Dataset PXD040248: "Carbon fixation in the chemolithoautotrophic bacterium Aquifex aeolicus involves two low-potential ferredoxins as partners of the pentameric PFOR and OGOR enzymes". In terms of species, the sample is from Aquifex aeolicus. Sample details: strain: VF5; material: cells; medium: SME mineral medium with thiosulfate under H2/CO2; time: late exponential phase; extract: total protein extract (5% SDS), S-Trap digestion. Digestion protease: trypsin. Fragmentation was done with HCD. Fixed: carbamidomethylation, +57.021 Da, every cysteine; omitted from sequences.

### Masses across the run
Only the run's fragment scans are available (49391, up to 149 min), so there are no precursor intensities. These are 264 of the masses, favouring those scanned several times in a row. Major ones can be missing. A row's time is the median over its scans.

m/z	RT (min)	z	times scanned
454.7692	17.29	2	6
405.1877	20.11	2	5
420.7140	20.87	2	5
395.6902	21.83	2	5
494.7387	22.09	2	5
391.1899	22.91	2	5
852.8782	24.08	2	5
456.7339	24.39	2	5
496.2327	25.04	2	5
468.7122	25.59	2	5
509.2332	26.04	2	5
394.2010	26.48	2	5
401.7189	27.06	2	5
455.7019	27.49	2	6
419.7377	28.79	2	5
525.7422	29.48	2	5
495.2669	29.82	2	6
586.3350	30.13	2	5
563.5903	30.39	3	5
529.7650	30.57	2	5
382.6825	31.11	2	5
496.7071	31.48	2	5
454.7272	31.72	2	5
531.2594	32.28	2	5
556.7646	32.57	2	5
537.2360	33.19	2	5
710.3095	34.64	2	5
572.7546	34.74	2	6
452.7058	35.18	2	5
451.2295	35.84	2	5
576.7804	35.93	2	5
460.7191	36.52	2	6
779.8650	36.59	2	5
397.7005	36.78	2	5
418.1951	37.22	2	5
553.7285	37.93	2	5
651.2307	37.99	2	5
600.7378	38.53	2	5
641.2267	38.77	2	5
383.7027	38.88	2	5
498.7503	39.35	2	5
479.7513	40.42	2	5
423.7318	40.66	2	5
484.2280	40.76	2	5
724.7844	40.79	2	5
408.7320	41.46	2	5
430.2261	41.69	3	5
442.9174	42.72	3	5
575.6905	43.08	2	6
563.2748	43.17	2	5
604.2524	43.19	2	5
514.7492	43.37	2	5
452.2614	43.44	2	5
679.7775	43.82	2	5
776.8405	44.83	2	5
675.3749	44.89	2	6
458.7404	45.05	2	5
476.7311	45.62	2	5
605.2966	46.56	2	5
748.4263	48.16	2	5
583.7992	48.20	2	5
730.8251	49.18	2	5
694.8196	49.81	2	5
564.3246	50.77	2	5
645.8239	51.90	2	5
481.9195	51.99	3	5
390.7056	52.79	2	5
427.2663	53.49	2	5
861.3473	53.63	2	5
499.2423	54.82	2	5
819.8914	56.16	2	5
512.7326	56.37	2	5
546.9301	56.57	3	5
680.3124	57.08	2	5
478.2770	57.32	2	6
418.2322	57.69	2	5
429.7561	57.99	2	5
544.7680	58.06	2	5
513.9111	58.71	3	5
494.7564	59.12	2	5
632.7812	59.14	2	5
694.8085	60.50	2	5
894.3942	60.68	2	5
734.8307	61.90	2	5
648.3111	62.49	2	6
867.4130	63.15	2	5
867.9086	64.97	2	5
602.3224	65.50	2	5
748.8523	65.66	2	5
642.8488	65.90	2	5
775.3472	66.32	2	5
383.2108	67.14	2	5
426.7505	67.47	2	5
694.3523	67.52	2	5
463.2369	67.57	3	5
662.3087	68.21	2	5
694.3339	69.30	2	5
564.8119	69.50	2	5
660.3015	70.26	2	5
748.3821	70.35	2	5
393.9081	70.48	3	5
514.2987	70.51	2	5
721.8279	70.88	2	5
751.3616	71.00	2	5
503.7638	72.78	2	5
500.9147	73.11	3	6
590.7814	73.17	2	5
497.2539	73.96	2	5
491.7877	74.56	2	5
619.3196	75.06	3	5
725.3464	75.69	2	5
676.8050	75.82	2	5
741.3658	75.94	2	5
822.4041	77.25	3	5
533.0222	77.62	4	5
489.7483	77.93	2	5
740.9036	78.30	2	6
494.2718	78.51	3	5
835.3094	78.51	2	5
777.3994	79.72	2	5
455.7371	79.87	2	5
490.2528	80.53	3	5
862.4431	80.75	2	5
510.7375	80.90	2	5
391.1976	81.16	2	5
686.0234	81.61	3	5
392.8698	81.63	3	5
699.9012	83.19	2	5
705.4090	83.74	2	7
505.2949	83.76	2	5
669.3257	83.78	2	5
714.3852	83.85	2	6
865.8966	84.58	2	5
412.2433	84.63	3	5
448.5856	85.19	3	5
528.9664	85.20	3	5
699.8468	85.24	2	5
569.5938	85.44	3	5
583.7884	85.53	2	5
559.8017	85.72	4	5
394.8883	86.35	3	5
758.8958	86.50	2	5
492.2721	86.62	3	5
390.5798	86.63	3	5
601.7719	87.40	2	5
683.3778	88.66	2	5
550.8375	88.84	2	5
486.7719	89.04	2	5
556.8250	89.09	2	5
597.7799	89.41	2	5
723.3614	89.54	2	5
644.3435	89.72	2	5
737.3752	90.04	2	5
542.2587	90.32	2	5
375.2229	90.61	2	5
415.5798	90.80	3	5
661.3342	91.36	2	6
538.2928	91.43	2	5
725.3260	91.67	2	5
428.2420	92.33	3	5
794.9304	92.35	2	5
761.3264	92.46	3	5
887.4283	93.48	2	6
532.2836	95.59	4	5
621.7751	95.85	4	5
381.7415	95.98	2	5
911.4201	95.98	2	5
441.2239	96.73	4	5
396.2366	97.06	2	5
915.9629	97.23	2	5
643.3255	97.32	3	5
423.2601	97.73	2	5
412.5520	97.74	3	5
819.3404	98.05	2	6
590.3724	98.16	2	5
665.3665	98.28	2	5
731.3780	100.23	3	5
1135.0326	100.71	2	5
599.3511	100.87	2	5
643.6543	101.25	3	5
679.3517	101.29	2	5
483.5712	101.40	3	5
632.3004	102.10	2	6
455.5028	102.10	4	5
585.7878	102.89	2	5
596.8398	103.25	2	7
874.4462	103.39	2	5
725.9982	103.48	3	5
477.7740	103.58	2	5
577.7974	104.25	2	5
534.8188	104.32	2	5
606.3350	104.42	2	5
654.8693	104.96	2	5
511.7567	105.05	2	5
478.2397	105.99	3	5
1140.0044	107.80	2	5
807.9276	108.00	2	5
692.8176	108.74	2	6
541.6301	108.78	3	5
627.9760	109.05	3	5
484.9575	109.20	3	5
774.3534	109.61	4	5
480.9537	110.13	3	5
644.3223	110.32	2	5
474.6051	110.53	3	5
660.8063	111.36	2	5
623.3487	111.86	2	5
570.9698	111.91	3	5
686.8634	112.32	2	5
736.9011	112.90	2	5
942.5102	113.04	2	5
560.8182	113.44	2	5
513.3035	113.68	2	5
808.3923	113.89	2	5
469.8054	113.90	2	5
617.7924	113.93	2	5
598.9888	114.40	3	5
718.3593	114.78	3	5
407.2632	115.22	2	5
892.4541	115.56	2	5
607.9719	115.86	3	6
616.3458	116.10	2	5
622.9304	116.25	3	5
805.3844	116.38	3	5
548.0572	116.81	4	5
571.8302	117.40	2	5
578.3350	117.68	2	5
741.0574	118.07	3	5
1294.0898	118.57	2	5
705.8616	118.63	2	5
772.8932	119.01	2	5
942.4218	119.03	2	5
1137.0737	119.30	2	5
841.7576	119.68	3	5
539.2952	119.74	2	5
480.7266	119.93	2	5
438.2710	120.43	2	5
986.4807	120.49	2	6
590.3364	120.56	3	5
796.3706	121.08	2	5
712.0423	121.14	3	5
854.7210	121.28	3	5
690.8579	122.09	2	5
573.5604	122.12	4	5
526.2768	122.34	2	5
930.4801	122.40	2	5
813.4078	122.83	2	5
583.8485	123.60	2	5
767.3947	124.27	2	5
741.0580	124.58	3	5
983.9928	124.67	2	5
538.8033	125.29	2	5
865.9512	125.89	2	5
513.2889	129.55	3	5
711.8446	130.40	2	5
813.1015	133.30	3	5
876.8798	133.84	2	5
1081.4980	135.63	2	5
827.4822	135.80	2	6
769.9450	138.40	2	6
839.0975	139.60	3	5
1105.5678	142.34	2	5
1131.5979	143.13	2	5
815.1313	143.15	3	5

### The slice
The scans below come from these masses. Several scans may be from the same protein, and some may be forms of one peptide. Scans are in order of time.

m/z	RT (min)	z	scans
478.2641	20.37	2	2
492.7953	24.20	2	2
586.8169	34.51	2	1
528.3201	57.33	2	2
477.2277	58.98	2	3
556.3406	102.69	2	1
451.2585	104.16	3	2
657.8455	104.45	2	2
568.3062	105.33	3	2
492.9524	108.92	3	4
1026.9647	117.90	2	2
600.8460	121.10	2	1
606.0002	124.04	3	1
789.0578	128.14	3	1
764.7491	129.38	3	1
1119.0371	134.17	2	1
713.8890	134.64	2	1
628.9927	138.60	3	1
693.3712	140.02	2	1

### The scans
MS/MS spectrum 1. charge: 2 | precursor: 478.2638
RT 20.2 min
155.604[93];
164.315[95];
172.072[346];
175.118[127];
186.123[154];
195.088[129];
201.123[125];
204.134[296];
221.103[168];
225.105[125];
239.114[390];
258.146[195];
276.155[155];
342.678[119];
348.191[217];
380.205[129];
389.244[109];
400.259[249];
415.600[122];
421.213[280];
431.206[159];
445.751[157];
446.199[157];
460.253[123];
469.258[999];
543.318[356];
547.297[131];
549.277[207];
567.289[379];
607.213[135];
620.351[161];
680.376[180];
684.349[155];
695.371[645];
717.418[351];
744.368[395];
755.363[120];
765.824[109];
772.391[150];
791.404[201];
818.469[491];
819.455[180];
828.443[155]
Assignment: HTTVQLEK
Confidence: 0.95
Protein: Cation efflux system (CzcD-like) (czcD, O67168)
Fragment matches: 201.12 -> internal TV, 221.10 -> b2-H2O, 239.11 -> b2, 258.15 -> y2-H2O, 276.16 -> y2, 389.24 -> y3, 421.21 -> b4-H2O, 469.26 -> precursor-H2O 2+, 549.28 -> b5-H2O, 567.29 -> b5, 680.38 -> b6, 717.42 -> y6, 791.40 -> b7-H2O, 818.47 -> y7

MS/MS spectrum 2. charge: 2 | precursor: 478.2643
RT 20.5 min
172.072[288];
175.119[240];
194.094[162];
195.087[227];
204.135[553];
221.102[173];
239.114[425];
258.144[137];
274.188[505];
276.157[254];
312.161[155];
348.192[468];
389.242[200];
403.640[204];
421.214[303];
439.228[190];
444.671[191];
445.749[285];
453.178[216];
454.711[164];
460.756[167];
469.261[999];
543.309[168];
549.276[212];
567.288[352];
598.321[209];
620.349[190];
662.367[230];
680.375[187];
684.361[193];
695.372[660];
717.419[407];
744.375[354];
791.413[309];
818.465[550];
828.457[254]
Same precursor as scan 1 and at about the same time. The peaks in common include that scan's b2, b5, b6, y2, y3, y6 and y7.
Assignment: HTTVQLEK
Confidence: 0.99
Protein: Cation efflux system (CzcD-like) (czcD, O67168)
Fragment matches: 221.10 -> b2-H2O, 239.11 -> b2, 258.14 -> y2-H2O, 276.16 -> y2, 312.16 -> a3, 389.24 -> y3, 421.21 -> b4-H2O, 439.23 -> b4, 469.26 -> precursor-H2O 2+, 549.28 -> b5-H2O, 567.29 -> b5, 662.37 -> b6-H2O, 680.38 -> b6, 717.42 -> y6, 791.41 -> b7-H2O, 818.47 -> y7

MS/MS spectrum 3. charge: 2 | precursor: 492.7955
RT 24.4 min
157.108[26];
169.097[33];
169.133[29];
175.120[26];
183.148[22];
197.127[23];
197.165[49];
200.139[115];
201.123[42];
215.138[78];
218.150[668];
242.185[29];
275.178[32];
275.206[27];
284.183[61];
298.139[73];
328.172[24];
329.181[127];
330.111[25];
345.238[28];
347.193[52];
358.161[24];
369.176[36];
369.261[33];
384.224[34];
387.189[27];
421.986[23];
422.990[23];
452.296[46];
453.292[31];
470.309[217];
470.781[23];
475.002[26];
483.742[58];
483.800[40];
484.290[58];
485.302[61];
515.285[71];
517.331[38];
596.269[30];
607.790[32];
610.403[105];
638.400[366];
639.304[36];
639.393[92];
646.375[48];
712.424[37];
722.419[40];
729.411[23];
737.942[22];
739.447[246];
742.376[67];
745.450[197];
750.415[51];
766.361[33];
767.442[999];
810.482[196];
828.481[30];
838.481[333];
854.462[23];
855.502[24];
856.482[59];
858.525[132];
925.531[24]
Assignment: RVLTPAEAK
Confidence: 0.99
Protein: Orotidine 5'-phosphate decarboxylase (pyrF, O67520)
Fragment matches: 169.10 -> internal PA, 197.13 -> internal LT-H2O, 200.14 -> y2-H2O, 201.12 -> y2-NH3, 215.14 -> internal LT, 218.15 -> y2, 275.18 -> b5-H2O 2+, 284.18 -> b5 2+, 298.14 -> internal PAE, 329.18 -> y3-H2O, 347.19 -> y3, 369.18 -> internal PAEA, 369.26 -> b3, 384.22 -> b7 2+, 452.30 -> b4-H2O, 470.31 -> b4, 515.29 -> y5, 610.40 -> a6, 638.40 -> b6, 729.41 -> y7, 739.45 -> a7, 750.42 -> b7-NH3, 767.44 -> b7, 810.48 -> y8-H2O, 828.48 -> y8, 838.48 -> b8

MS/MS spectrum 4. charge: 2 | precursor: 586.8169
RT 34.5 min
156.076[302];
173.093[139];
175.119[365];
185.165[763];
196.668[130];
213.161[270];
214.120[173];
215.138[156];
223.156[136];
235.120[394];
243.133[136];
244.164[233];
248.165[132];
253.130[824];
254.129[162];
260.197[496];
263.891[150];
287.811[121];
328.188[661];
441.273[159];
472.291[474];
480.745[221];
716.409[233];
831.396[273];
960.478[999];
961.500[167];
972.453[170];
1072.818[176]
Assignment: no reliable match

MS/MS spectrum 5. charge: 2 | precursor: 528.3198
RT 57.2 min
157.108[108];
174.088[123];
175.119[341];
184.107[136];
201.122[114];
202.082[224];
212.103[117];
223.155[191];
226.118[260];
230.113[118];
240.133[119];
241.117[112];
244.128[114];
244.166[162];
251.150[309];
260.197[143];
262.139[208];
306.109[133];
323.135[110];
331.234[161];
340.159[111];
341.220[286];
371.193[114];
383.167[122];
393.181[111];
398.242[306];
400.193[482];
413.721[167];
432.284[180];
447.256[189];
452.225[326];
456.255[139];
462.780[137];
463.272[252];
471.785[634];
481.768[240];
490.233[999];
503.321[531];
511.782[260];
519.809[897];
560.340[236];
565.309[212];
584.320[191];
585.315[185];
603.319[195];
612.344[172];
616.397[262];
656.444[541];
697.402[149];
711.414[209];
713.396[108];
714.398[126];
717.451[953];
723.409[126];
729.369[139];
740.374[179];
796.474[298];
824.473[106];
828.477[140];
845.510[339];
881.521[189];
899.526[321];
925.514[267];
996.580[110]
Assignment: RGADVIVIGR
Confidence: 0.99
Protein: Orotidine 5'-phosphate decarboxylase (pyrF, O67520)
Fragment matches: 157.11 -> y1-H2O, 175.12 -> y1, 383.17 -> b4-NH3, 400.19 -> b4, 519.81 -> precursor-NH3 2+, 612.34 -> b6, 656.44 -> y6, 711.41 -> b7, 881.52 -> b9, 899.53 -> y9
Further peaks fit a co-eluting peptide: NPQTIATAIK [z=2] - 212.10 -> b2, 260.20 -> y2, 331.23 -> y3, 340.16 -> b3, 432.28 -> y4, 503.32 -> y5, 616.40 -> y6, 717.45 -> y7, 845.51 -> y8

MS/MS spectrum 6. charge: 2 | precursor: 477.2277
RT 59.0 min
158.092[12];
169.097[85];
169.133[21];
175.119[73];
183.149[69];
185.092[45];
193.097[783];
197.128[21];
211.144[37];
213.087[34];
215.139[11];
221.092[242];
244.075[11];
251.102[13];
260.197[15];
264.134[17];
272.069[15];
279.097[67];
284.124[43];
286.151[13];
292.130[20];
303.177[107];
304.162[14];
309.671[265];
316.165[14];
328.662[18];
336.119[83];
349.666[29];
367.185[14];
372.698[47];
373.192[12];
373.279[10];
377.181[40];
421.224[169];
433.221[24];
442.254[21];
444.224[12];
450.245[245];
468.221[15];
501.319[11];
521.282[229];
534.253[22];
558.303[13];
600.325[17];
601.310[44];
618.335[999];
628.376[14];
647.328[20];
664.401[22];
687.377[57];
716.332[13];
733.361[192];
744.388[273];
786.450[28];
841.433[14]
Assignment: unidentified

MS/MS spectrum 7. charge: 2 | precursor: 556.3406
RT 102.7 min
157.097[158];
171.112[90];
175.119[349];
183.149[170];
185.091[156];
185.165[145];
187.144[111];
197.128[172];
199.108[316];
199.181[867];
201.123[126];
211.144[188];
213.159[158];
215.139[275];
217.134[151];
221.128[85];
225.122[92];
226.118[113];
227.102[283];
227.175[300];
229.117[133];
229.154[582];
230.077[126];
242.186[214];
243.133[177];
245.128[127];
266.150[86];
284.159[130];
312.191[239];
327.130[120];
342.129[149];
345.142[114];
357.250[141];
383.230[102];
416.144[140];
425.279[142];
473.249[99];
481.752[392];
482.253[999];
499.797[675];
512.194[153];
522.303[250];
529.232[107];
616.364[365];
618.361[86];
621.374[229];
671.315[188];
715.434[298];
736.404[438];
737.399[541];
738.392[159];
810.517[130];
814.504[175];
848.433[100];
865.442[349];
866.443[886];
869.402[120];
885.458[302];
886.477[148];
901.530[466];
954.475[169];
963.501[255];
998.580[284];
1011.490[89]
Assignment: IPSVVGLAVEK
Confidence: 0.99
Protein: Orotidine 5'-phosphate decarboxylase (pyrF, O67520)
Fragment matches: 183.15 -> a2, 211.14 -> b2, 499.80 -> y10 2+, 616.36 -> y6, 715.43 -> y7, 814.50 -> y8, 901.53 -> y9, 998.58 -> y10

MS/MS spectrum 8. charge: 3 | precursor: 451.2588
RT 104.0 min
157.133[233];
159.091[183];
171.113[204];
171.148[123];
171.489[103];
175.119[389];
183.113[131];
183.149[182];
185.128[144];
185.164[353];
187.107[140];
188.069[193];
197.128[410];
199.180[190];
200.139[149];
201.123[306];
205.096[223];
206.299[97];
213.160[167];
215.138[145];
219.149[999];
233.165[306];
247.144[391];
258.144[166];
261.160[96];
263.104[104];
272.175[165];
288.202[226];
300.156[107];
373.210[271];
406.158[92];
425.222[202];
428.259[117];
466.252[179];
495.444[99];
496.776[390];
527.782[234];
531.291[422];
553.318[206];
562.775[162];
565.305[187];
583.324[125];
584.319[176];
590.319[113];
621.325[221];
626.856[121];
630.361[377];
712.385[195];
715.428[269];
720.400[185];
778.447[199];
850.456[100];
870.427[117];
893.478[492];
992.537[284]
Assignment: VFIVDKENFLK
Confidence: 0.99
Protein: LpxI family protein (aq_1276, O67312)
Fragment matches: 219.15 -> a2, 247.14 -> b2, 261.16 -> y4 2+, 496.78 -> y8 2+, 553.32 -> y9 2+, 626.86 -> y10 2+, 778.45 -> y6, 893.48 -> y7, 992.54 -> y8

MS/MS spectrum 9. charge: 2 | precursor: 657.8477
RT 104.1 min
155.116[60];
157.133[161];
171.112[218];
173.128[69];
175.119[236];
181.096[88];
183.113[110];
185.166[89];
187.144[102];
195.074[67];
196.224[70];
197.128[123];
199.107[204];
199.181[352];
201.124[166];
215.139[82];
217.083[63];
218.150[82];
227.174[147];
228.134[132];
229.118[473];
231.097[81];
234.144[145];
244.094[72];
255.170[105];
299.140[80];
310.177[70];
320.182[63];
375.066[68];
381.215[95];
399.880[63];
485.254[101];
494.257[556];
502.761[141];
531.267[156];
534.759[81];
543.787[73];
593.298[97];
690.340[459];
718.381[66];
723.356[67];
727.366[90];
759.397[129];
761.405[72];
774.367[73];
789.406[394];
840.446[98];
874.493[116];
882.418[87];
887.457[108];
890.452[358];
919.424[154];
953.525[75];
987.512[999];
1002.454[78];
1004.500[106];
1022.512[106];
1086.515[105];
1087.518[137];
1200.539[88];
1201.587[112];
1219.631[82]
Assignment: IDVPTVGEDTLR
Confidence: 0.99
Protein: LpxI family protein (aq_1276, O67312)
Fragment matches: 171.11 -> internal PT-CO, 175.12 -> y1, 181.10 -> internal PT-H2O, 187.14 -> internal TL-CO, 197.13 -> internal VP, 199.11 -> internal PT, 201.12 -> a2, 215.14 -> internal TL, 217.08 -> internal DT, 229.12 -> b2, 310.18 -> b3-H2O, 485.25 -> y9-H2O 2+, 494.26 -> y9 2+, 543.79 -> y10 2+, 690.34 -> y6, 789.41 -> y7, 890.45 -> y8, 987.51 -> y9, 1201.59 -> y11

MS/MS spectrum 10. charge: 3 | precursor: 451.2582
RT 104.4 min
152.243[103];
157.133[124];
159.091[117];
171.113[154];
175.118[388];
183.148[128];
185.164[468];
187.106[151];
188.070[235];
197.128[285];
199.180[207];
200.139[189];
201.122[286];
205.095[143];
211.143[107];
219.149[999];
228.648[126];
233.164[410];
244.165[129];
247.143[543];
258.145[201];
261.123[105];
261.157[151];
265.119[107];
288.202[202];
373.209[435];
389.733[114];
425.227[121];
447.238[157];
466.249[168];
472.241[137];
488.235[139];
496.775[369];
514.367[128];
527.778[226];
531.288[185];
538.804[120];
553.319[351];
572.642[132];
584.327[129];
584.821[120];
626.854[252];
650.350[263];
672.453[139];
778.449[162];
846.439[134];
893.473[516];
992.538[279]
Same precursor as scan 8 and at about the same time. Recurring here: that scan's b2, y4 2+, y6, y7, y8, y8 2+, y9 2+ and y10 2+.
Assignment: VFIVDKENFLK
Confidence: 0.99
Protein: LpxI family protein (aq_1276, O67312)
Fragment matches: 219.15 -> a2, 247.14 -> b2, 261.16 -> y4 2+, 389.73 -> y6 2+, 447.24 -> y7 2+, 472.24 -> internal VDKE, 496.78 -> y8 2+, 553.32 -> y9 2+, 626.85 -> y10 2+, 650.35 -> y5, 778.45 -> y6, 893.47 -> y7, 992.54 -> y8

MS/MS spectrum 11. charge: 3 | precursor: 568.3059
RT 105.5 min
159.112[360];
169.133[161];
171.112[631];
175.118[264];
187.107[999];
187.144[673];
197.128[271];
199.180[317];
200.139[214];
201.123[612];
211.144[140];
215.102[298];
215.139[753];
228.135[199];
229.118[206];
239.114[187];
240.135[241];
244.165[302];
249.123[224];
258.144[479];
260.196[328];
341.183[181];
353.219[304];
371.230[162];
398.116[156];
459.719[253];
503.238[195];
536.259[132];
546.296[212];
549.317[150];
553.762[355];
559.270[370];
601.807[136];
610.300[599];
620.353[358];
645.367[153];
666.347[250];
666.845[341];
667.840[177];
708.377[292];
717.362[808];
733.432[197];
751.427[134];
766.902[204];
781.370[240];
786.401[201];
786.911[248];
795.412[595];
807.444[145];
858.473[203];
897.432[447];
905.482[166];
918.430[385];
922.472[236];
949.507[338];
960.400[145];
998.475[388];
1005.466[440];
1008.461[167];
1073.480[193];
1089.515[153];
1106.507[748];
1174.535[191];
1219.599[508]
Assignment: LGVTILTSHDENYIK
Confidence: 0.99
Protein: Orotidine 5'-phosphate decarboxylase (pyrF, O67520)
Fragment matches: 171.11 -> b2, 240.14 -> internal GVT-H2O, 258.14 -> internal GVT, 260.20 -> y2, 353.22 -> b4-H2O, 371.23 -> b4, 459.72 -> y7 2+, 503.24 -> y8 2+, 553.76 -> y9 2+, 610.30 -> y10 2+, 666.35 -> y5, 666.85 -> y11 2+, 717.36 -> y12 2+, 766.90 -> y13 2+, 781.37 -> y6, 786.40 -> y14-H2O 2+, 786.91 -> y14-NH3 2+, 795.41 -> y14 2+, 918.43 -> y7, 1005.47 -> y8, 1106.51 -> y9, 1219.60 -> y10

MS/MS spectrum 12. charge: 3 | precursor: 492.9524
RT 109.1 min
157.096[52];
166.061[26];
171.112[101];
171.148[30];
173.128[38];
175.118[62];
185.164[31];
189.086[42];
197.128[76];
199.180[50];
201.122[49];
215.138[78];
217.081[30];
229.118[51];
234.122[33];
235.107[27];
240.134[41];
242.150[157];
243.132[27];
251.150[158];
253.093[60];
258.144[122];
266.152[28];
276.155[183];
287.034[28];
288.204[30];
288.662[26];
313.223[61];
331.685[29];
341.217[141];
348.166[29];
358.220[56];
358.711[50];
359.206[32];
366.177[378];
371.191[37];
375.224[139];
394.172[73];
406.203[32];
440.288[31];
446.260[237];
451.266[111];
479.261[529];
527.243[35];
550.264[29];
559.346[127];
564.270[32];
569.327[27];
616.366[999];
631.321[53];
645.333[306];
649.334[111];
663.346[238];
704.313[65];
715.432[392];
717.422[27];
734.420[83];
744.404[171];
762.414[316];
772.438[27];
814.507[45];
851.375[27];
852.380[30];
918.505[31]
Compared with scan 7, this peptide measures about 365.17 Da heavier. The peaks in common include that scan's y6, y7 and y8.
Assignment: LHDIPSVVGLAVEK
Confidence: 0.99
Protein: Orotidine 5'-phosphate decarboxylase (pyrF, O67520)
Fragment matches: 157.10 -> internal VG, 171.11 -> internal GL, 201.12 -> internal DI-CO, 229.12 -> internal DI, 240.13 -> b4 2+, 242.15 -> internal GLA, 251.15 -> b2, 253.09 -> internal HD, 258.14 -> y2-H2O, 276.16 -> y2, 288.66 -> b5 2+, 341.22 -> internal VGLA, 348.17 -> b3-H2O, 358.22 -> y7 2+, 366.18 -> b3, 375.22 -> y3, 446.26 -> y4, 451.27 -> y9 2+, 479.26 -> b4, 559.35 -> y5, 616.37 -> y6, 645.33 -> b6-H2O, 663.35 -> b6, 715.43 -> y7, 734.42 -> a7, 744.40 -> b7-H2O, 762.41 -> b7, 814.51 -> y8, 918.51 -> b9

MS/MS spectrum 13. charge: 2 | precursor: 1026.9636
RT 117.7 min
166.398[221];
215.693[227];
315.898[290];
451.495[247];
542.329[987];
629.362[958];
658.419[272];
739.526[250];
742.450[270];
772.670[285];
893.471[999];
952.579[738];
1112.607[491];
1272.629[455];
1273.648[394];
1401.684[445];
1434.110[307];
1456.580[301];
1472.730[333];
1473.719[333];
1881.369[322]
Assignment: EGYACAECCPLLSPQGLK
Confidence: 0.90
Protein: Cation efflux system (CzcD-like) (czcD, O67168)
Fragment matches: 542.33 -> y5, 629.36 -> y6, 742.45 -> y7, 952.58 -> y9, 1112.61 -> y10, 1272.63 -> y11, 1401.68 -> y12, 1472.73 -> y13

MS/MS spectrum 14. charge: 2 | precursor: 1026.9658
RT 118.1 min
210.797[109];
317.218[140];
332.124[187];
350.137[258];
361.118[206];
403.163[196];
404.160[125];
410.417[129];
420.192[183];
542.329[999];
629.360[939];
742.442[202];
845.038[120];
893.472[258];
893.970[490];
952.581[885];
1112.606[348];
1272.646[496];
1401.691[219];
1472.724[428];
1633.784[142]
The same precursor as scan 13 and at about the same time. The peaks in common include that scan's y5, y6, y7, y9, y10, y11, y12 and y13.
Assignment: EGYACAECCPLLSPQGLK
Confidence: 0.99
Protein: Cation efflux system (CzcD-like) (czcD, O67168)
Fragment matches: 317.22 -> y3, 332.12 -> b3-H2O, 350.14 -> b3, 361.12 -> internal CAE, 403.16 -> b4-H2O, 542.33 -> y5, 629.36 -> y6, 742.44 -> y7, 952.58 -> y9, 1112.61 -> y10, 1272.65 -> y11, 1401.69 -> y12, 1472.72 -> y13

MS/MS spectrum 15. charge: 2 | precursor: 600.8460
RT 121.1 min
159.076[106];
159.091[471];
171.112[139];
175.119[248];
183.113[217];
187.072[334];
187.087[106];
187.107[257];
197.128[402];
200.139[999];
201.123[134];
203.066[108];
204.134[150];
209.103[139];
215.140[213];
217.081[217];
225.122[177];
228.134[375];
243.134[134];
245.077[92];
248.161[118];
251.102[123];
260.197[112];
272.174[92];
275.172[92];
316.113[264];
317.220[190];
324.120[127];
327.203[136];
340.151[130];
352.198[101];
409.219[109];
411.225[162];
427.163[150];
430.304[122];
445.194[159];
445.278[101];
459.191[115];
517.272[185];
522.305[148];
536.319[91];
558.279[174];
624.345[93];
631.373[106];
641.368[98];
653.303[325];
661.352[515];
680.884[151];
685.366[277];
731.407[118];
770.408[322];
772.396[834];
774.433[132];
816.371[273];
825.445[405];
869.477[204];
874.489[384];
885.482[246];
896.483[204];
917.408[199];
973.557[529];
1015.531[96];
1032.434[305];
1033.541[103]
Assignment: NLVDSEILLGK
Confidence: 0.99
Protein: Ribosomal protein uS12 methylthiotransferase RimO (rimO, O67016)
Fragment matches: 187.11 -> y2-NH3, 200.14 -> a2, 204.13 -> y2, 228.13 -> b2, 317.22 -> y3, 327.20 -> b3, 430.30 -> y4, 445.19 -> internal DSEI, 874.49 -> y8, 973.56 -> y9
Further peaks fit a co-eluting peptide: ADELSYLSFR [z=2] - 175.12 -> y1, 187.07 -> b2, 316.11 -> b3, 409.22 -> y3, 522.31 -> y4, 685.37 -> y5, 772.40 -> y6, 885.48 -> y7

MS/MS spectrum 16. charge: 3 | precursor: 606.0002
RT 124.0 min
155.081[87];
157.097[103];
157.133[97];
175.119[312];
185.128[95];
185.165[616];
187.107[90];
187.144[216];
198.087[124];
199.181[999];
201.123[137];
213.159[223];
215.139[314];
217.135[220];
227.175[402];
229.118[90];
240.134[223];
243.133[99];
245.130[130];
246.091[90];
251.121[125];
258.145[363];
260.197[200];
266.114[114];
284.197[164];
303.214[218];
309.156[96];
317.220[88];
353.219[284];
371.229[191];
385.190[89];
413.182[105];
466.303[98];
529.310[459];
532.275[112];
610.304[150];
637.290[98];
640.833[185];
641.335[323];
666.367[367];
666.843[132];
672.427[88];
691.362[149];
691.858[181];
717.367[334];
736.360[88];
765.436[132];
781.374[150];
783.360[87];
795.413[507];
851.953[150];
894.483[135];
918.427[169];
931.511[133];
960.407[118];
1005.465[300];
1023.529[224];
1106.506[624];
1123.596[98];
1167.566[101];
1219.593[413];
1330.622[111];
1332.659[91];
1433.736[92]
Compared with scan 11, the neutral mass is about 113.08 Da heavier. The peaks in common include that scan's y7, y8, y9, y10, y10 2+, y11 2+, y12 2+ and y14 2+. Shifted by that mass: that scan's b2 to 284.20 (b3 here).
Assignment: ILGVTILTSHDENYIK
Confidence: 0.99
Protein: Orotidine 5'-phosphate decarboxylase (pyrF, O67520)
Fragment matches: 199.18 -> a2, 227.18 -> b2, 240.13 -> internal GVT-H2O, 258.15 -> internal GVT, 260.20 -> y2, 284.20 -> b3, 371.23 -> internal LGVT, 466.30 -> b5-H2O, 610.30 -> y10 2+, 666.84 -> y11 2+, 717.37 -> y12 2+, 781.37 -> y6, 795.41 -> y14 2+, 851.95 -> y15 2+, 918.43 -> y7, 1005.47 -> y8, 1106.51 -> y9, 1219.59 -> y10, 1433.74 -> y12
Further peaks fit a co-eluting peptide: VIEGPFMNFTGTVEEVHPEKR [z=4] - 175.12 -> y1, 213.16 -> b2, 303.21 -> y2, 529.31 -> y4, 666.37 -> y5, 765.44 -> y6, 894.48 -> y7

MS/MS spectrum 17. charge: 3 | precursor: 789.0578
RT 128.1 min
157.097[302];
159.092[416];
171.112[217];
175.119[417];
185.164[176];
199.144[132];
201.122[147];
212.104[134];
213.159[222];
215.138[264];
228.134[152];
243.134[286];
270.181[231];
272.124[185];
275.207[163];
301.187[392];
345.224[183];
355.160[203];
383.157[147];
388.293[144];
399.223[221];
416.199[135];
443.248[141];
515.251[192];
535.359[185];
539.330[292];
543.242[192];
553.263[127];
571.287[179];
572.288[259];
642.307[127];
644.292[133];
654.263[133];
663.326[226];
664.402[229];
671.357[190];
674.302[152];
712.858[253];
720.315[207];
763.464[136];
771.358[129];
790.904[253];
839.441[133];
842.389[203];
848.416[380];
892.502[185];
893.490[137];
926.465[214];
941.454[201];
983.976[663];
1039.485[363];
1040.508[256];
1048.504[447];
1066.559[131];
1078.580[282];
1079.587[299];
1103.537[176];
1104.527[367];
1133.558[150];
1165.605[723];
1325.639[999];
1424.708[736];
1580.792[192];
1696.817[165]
Assignment: VGIEN[Deamidated]GVDGVVCSGEEVEFLKK
Confidence: 0.98
Protein: Orotidine 5'-phosphate decarboxylase (pyrF, O67520)
Fragment matches: 157.10 -> b2, 171.11 -> internal GI, 199.14 -> internal VV, 215.14 -> internal IE-CO, 243.13 -> internal IE, 270.18 -> b3, 272.12 -> internal N[Deamidated]GV, 275.21 -> y2, 388.29 -> y3, 399.22 -> b4, 416.20 -> internal GVVC, 535.36 -> y4, 553.26 -> b6-H2O, 663.33 -> y11 2+, 664.40 -> y5, 712.86 -> y12 2+, 763.46 -> y6, 790.90 -> y14 2+, 842.39 -> b9, 848.42 -> y15 2+, 892.50 -> y7, 926.47 -> y17 2+, 941.45 -> b10, 983.98 -> y18 2+, 1039.49 -> y19-H2O 2+, 1040.51 -> b11, 1048.50 -> y19 2+, 1078.58 -> y9, 1079.59 -> y9 13C, 1133.56 -> y21 2+, 1165.61 -> y10, 1325.64 -> y11, 1424.71 -> y12, 1580.79 -> y14

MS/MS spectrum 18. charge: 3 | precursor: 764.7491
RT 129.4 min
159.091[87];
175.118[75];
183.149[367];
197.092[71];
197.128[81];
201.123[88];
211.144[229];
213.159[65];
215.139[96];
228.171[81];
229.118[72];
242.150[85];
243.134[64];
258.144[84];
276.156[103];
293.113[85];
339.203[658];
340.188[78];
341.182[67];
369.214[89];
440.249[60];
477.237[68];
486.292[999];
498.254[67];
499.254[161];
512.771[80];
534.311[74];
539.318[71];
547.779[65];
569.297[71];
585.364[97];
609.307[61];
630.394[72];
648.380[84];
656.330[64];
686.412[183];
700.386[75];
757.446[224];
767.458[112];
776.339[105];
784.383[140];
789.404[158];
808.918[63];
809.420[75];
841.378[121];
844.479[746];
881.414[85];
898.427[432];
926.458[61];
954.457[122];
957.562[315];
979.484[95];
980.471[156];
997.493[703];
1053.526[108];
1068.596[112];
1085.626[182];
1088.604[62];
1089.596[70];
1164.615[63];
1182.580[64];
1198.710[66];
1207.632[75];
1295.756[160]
Assignment: APSIAESGANVPIQISATVPIEK
Confidence: 0.90
Protein: Ig-like SoxY domain-containing protein (aq_1810, O67675)
Fragment matches: 183.15 -> internal PI-CO, 197.13 -> internal VP, 201.12 -> internal SI, 211.14 -> internal PI, 215.14 -> internal IE-CO, 242.15 -> internal IQ, 243.13 -> internal IE, 258.14 -> y2-H2O, 276.16 -> y2, 339.20 -> internal PIQ, 340.19 -> internal PIE, 369.21 -> b4, 440.25 -> b5, 486.29 -> y4, 498.25 -> internal PSIAE, 534.31 -> y10-H2O 2+, 539.32 -> internal PIQIS, 569.30 -> b6, 585.36 -> y5, 648.38 -> y12 2+, 656.33 -> b7, 686.41 -> y6, 757.45 -> y7, 784.38 -> b9, 844.48 -> y8, 881.41 -> b10-NH3, 898.43 -> b10, 957.56 -> y9, 979.48 -> b11-H2O, 980.47 -> b11-NH3, 997.49 -> b11, 1068.60 -> y10-NH3, 1085.63 -> y10, 1198.71 -> y11, 1207.63 -> b13, 1295.76 -> y12

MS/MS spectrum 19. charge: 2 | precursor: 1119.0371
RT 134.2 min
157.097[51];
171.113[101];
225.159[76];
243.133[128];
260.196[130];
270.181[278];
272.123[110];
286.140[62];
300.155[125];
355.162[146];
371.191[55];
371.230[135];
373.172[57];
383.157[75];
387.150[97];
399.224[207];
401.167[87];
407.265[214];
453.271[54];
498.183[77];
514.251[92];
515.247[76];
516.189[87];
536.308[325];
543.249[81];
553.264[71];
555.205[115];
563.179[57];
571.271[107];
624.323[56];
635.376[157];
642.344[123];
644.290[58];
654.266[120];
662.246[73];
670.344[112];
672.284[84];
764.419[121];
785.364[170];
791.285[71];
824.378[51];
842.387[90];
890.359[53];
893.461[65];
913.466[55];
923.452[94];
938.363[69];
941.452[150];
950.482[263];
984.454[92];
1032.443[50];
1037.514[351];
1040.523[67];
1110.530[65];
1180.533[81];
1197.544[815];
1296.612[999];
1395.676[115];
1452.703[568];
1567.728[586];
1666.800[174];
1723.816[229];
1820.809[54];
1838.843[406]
Against scan 17, this peptide measures about 128.09 Da lighter. Recurring here: that scan's b2, b3, b4, b9, b10 and b11. Shifted by that mass: scan 17's y3 to 260.20 (y2 here), y4 to 407.27 (y3 here), y5 to 536.31 (y4 here), y6 to 635.38 (y5 here), y7 to 764.42 (y6 here).
Assignment: VGIEN[Deamidated]GVDGVVCSGEEVEFLK
Confidence: 0.99
Protein: Orotidine 5'-phosphate decarboxylase (pyrF, O67520)
Fragment matches: 157.10 -> b2, 171.11 -> internal GI, 243.13 -> internal IE, 260.20 -> y2, 270.18 -> b3, 272.12 -> internal N[Deamidated]GV, 300.16 -> internal GIE, 371.19 -> internal VDGV, 371.23 -> a4, 387.15 -> internal N[Deamidated]GVD, 399.22 -> b4, 401.17 -> internal EN[Deamidated]GV, 407.27 -> y3, 514.25 -> b5, 536.31 -> y4, 553.26 -> b6-H2O, 571.27 -> b6, 635.38 -> y5, 642.34 -> a7, 670.34 -> b7, 764.42 -> y6, 785.36 -> b8, 824.38 -> b9-H2O, 842.39 -> b9, 893.46 -> y7, 913.47 -> a10, 923.45 -> b10-H2O, 941.45 -> b10, 950.48 -> y8, 984.45 -> y18 2+, 1037.51 -> y9, 1040.52 -> b11, 1110.53 -> precursor-NH3 2+, 1197.54 -> y10, 1296.61 -> y11, 1395.68 -> y12, 1452.70 -> y13, 1567.73 -> y14, 1666.80 -> y15, 1723.82 -> y16, 1838.84 -> y17

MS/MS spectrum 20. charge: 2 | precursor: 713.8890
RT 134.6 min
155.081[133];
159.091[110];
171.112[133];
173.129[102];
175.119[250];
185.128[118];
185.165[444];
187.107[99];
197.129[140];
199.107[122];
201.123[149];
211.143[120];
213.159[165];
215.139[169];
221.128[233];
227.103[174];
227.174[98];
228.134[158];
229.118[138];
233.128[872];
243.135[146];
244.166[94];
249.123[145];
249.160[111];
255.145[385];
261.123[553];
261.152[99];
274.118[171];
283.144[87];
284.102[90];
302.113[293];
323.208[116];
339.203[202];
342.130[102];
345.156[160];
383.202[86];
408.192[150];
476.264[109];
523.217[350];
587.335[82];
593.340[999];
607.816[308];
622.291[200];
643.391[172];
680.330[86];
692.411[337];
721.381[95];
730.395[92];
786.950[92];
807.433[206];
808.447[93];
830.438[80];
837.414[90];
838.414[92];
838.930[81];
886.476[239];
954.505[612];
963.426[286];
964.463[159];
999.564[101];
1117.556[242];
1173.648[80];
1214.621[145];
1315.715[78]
Assignment: VLPYFDVPLQHV
Confidence: 0.99
Protein: Ribosomal protein uS12 methylthiotransferase RimO (rimO, O67016)
Fragment matches: 185.17 -> a2, 213.16 -> b2, 255.15 -> y2, 339.20 -> internal PLQ, 383.20 -> y3, 408.19 -> internal PYF, 476.26 -> internal PLQH, 523.22 -> internal PYFD, 593.34 -> y5, 607.82 -> y10 2+, 622.29 -> internal PYFDV, 692.41 -> y6, 807.43 -> y7, 954.51 -> y8, 1117.56 -> y9, 1214.62 -> y10

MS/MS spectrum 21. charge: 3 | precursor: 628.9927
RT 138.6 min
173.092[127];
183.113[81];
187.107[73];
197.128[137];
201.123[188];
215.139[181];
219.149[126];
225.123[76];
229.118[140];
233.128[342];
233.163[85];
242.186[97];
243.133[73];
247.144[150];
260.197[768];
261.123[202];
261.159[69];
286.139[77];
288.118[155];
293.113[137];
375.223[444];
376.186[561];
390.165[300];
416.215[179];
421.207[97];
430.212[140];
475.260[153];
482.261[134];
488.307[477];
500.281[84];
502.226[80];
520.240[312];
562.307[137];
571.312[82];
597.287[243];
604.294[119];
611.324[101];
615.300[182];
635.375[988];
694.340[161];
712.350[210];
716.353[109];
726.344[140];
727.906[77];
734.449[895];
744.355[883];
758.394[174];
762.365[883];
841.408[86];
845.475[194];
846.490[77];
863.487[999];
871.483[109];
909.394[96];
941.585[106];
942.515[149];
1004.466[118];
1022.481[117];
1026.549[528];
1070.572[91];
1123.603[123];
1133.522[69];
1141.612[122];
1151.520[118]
Assignment: ELKEDFPYEVFLDLK
Confidence: 0.99
Protein: Orotidine 5'-phosphate decarboxylase (pyrF, O67520)
Fragment matches: 201.12 -> internal EV-CO, 215.14 -> a2, 219.15 -> internal VF-CO, 225.12 -> b2-H2O, 229.12 -> internal EV, 233.13 -> internal PY-CO, 233.16 -> internal FL-CO, 242.19 -> y2-H2O, 243.13 -> b2, 247.14 -> internal VF, 260.20 -> y2, 261.12 -> internal PY, 261.16 -> internal FL, 293.11 -> internal YE, 375.22 -> y3, 376.19 -> internal EVF, 390.17 -> internal PYE, 421.21 -> b7-H2O 2+, 430.21 -> b7 2+, 482.26 -> b4-H2O, 488.31 -> y4, 520.24 -> internal KEDF, 562.31 -> y9 2+, 597.29 -> b5-H2O, 615.30 -> b5, 635.38 -> y5, 734.45 -> y6, 744.36 -> b6-H2O, 762.37 -> b6, 841.41 -> b7-H2O, 845.48 -> y7-H2O, 863.49 -> y7, 1004.47 -> b8-H2O, 1022.48 -> b8, 1026.55 -> y8, 1123.60 -> y9, 1133.52 -> b9-H2O, 1151.52 -> b9
Further peaks fit a co-eluting peptide: TADVAGDGTTTATVLAQAIFHEGLR [z=4] - 173.09 -> b2, 288.12 -> b3, 611.32 -> y5, 758.39 -> y6, 871.48 -> y7, 942.52 -> y8, 1070.57 -> y9, 1141.61 -> y10

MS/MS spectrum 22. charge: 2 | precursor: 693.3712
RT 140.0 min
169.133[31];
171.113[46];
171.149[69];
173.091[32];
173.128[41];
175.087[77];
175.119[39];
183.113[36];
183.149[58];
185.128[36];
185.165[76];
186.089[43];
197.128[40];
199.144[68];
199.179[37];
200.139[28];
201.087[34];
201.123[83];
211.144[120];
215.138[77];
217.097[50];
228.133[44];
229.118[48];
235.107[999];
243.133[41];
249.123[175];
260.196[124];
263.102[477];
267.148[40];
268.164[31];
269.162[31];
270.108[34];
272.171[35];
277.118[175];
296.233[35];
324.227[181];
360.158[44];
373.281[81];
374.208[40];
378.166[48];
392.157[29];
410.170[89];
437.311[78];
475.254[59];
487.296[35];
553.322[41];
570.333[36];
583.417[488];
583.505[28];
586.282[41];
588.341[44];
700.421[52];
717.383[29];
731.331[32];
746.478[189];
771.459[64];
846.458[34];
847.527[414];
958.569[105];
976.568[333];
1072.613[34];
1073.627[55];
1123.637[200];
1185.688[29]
Assignment: DFFETYPLILK
Confidence: 0.99
Protein: Orotidine 5'-phosphate decarboxylase (pyrF, O67520)
Fragment matches: 183.15 -> internal PL-CO, 211.14 -> internal PL, 235.11 -> a2, 249.12 -> internal FE-CO, 260.20 -> y2, 263.10 -> b2, 277.12 -> internal FE, 324.23 -> internal PLI, 373.28 -> y3, 374.21 -> internal YPL, 378.17 -> internal FET, 392.16 -> b3-H2O, 410.17 -> b3, 437.31 -> internal PLIL, 475.25 -> internal TYPL, 553.32 -> y9-H2O 2+, 583.42 -> y5, 746.48 -> y6, 847.53 -> y7, 976.57 -> y8, 1123.64 -> y9

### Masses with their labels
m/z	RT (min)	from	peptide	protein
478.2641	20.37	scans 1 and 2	HTTVQLEK	czcD
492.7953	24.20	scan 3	RVLTPAEAK	pyrF
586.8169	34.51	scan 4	not assigned	-
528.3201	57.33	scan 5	RGADVIVIGR	pyrF
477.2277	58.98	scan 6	not assigned	-
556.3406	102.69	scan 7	IPSVVGLAVEK	pyrF
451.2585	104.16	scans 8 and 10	VFIVDKENFLK	LpxI family protein (O67312)
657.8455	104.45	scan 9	IDVPTVGEDTLR	LpxI family protein (O67312)
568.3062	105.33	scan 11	LGVTILTSHDENYIK	pyrF
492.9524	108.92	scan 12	LHDIPSVVGLAVEK	pyrF
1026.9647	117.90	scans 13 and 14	EGYACAECCPLLSPQGLK	czcD
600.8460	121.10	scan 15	NLVDSEILLGK	rimO
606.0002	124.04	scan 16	ILGVTILTSHDENYIK	pyrF
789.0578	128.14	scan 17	VGIEN[Deamidated]GVDGVVCSGEEVEFLKK	pyrF
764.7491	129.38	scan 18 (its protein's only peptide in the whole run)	APSIAESGANVPIQISATVPIEK	Ig-like SoxY domain-containing protein (O67675) (rests on one peptide)
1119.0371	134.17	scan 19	VGIEN[Deamidated]GVDGVVCSGEEVEFLK	pyrF
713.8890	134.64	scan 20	VLPYFDVPLQHV	rimO
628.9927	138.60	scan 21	ELKEDFPYEVFLDLK	pyrF
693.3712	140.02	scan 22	DFFETYPLILK	pyrF

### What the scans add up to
- Scans 1, 2, 13 and 14: 2 peptides of Cation efflux system (CzcD-like) (czcD, O67168). These scans cover residues 270-295 of its 308 residues.
- Scans 3, 5, 7, 11, 12, 16, 17, 19, 21 and 22: 10 peptides of Orotidine 5'-phosphate decarboxylase (pyrF, O67520). These scans cover residues 24-34, 50-78, 110-125, 144-165, 190-198 and 200-209 of its 231 residues.
- Scans 8, 9 and 10: 2 peptides of LpxI family protein (aq_1276, O67312). These scans cover residues 251-262 and 279-289 of its 305 residues.
- Scans 15 and 20: 2 peptides of Ribosomal protein uS12 methylthiotransferase RimO (rimO, O67016). These scans cover residues 13-23 and 233-244 of its 432 residues.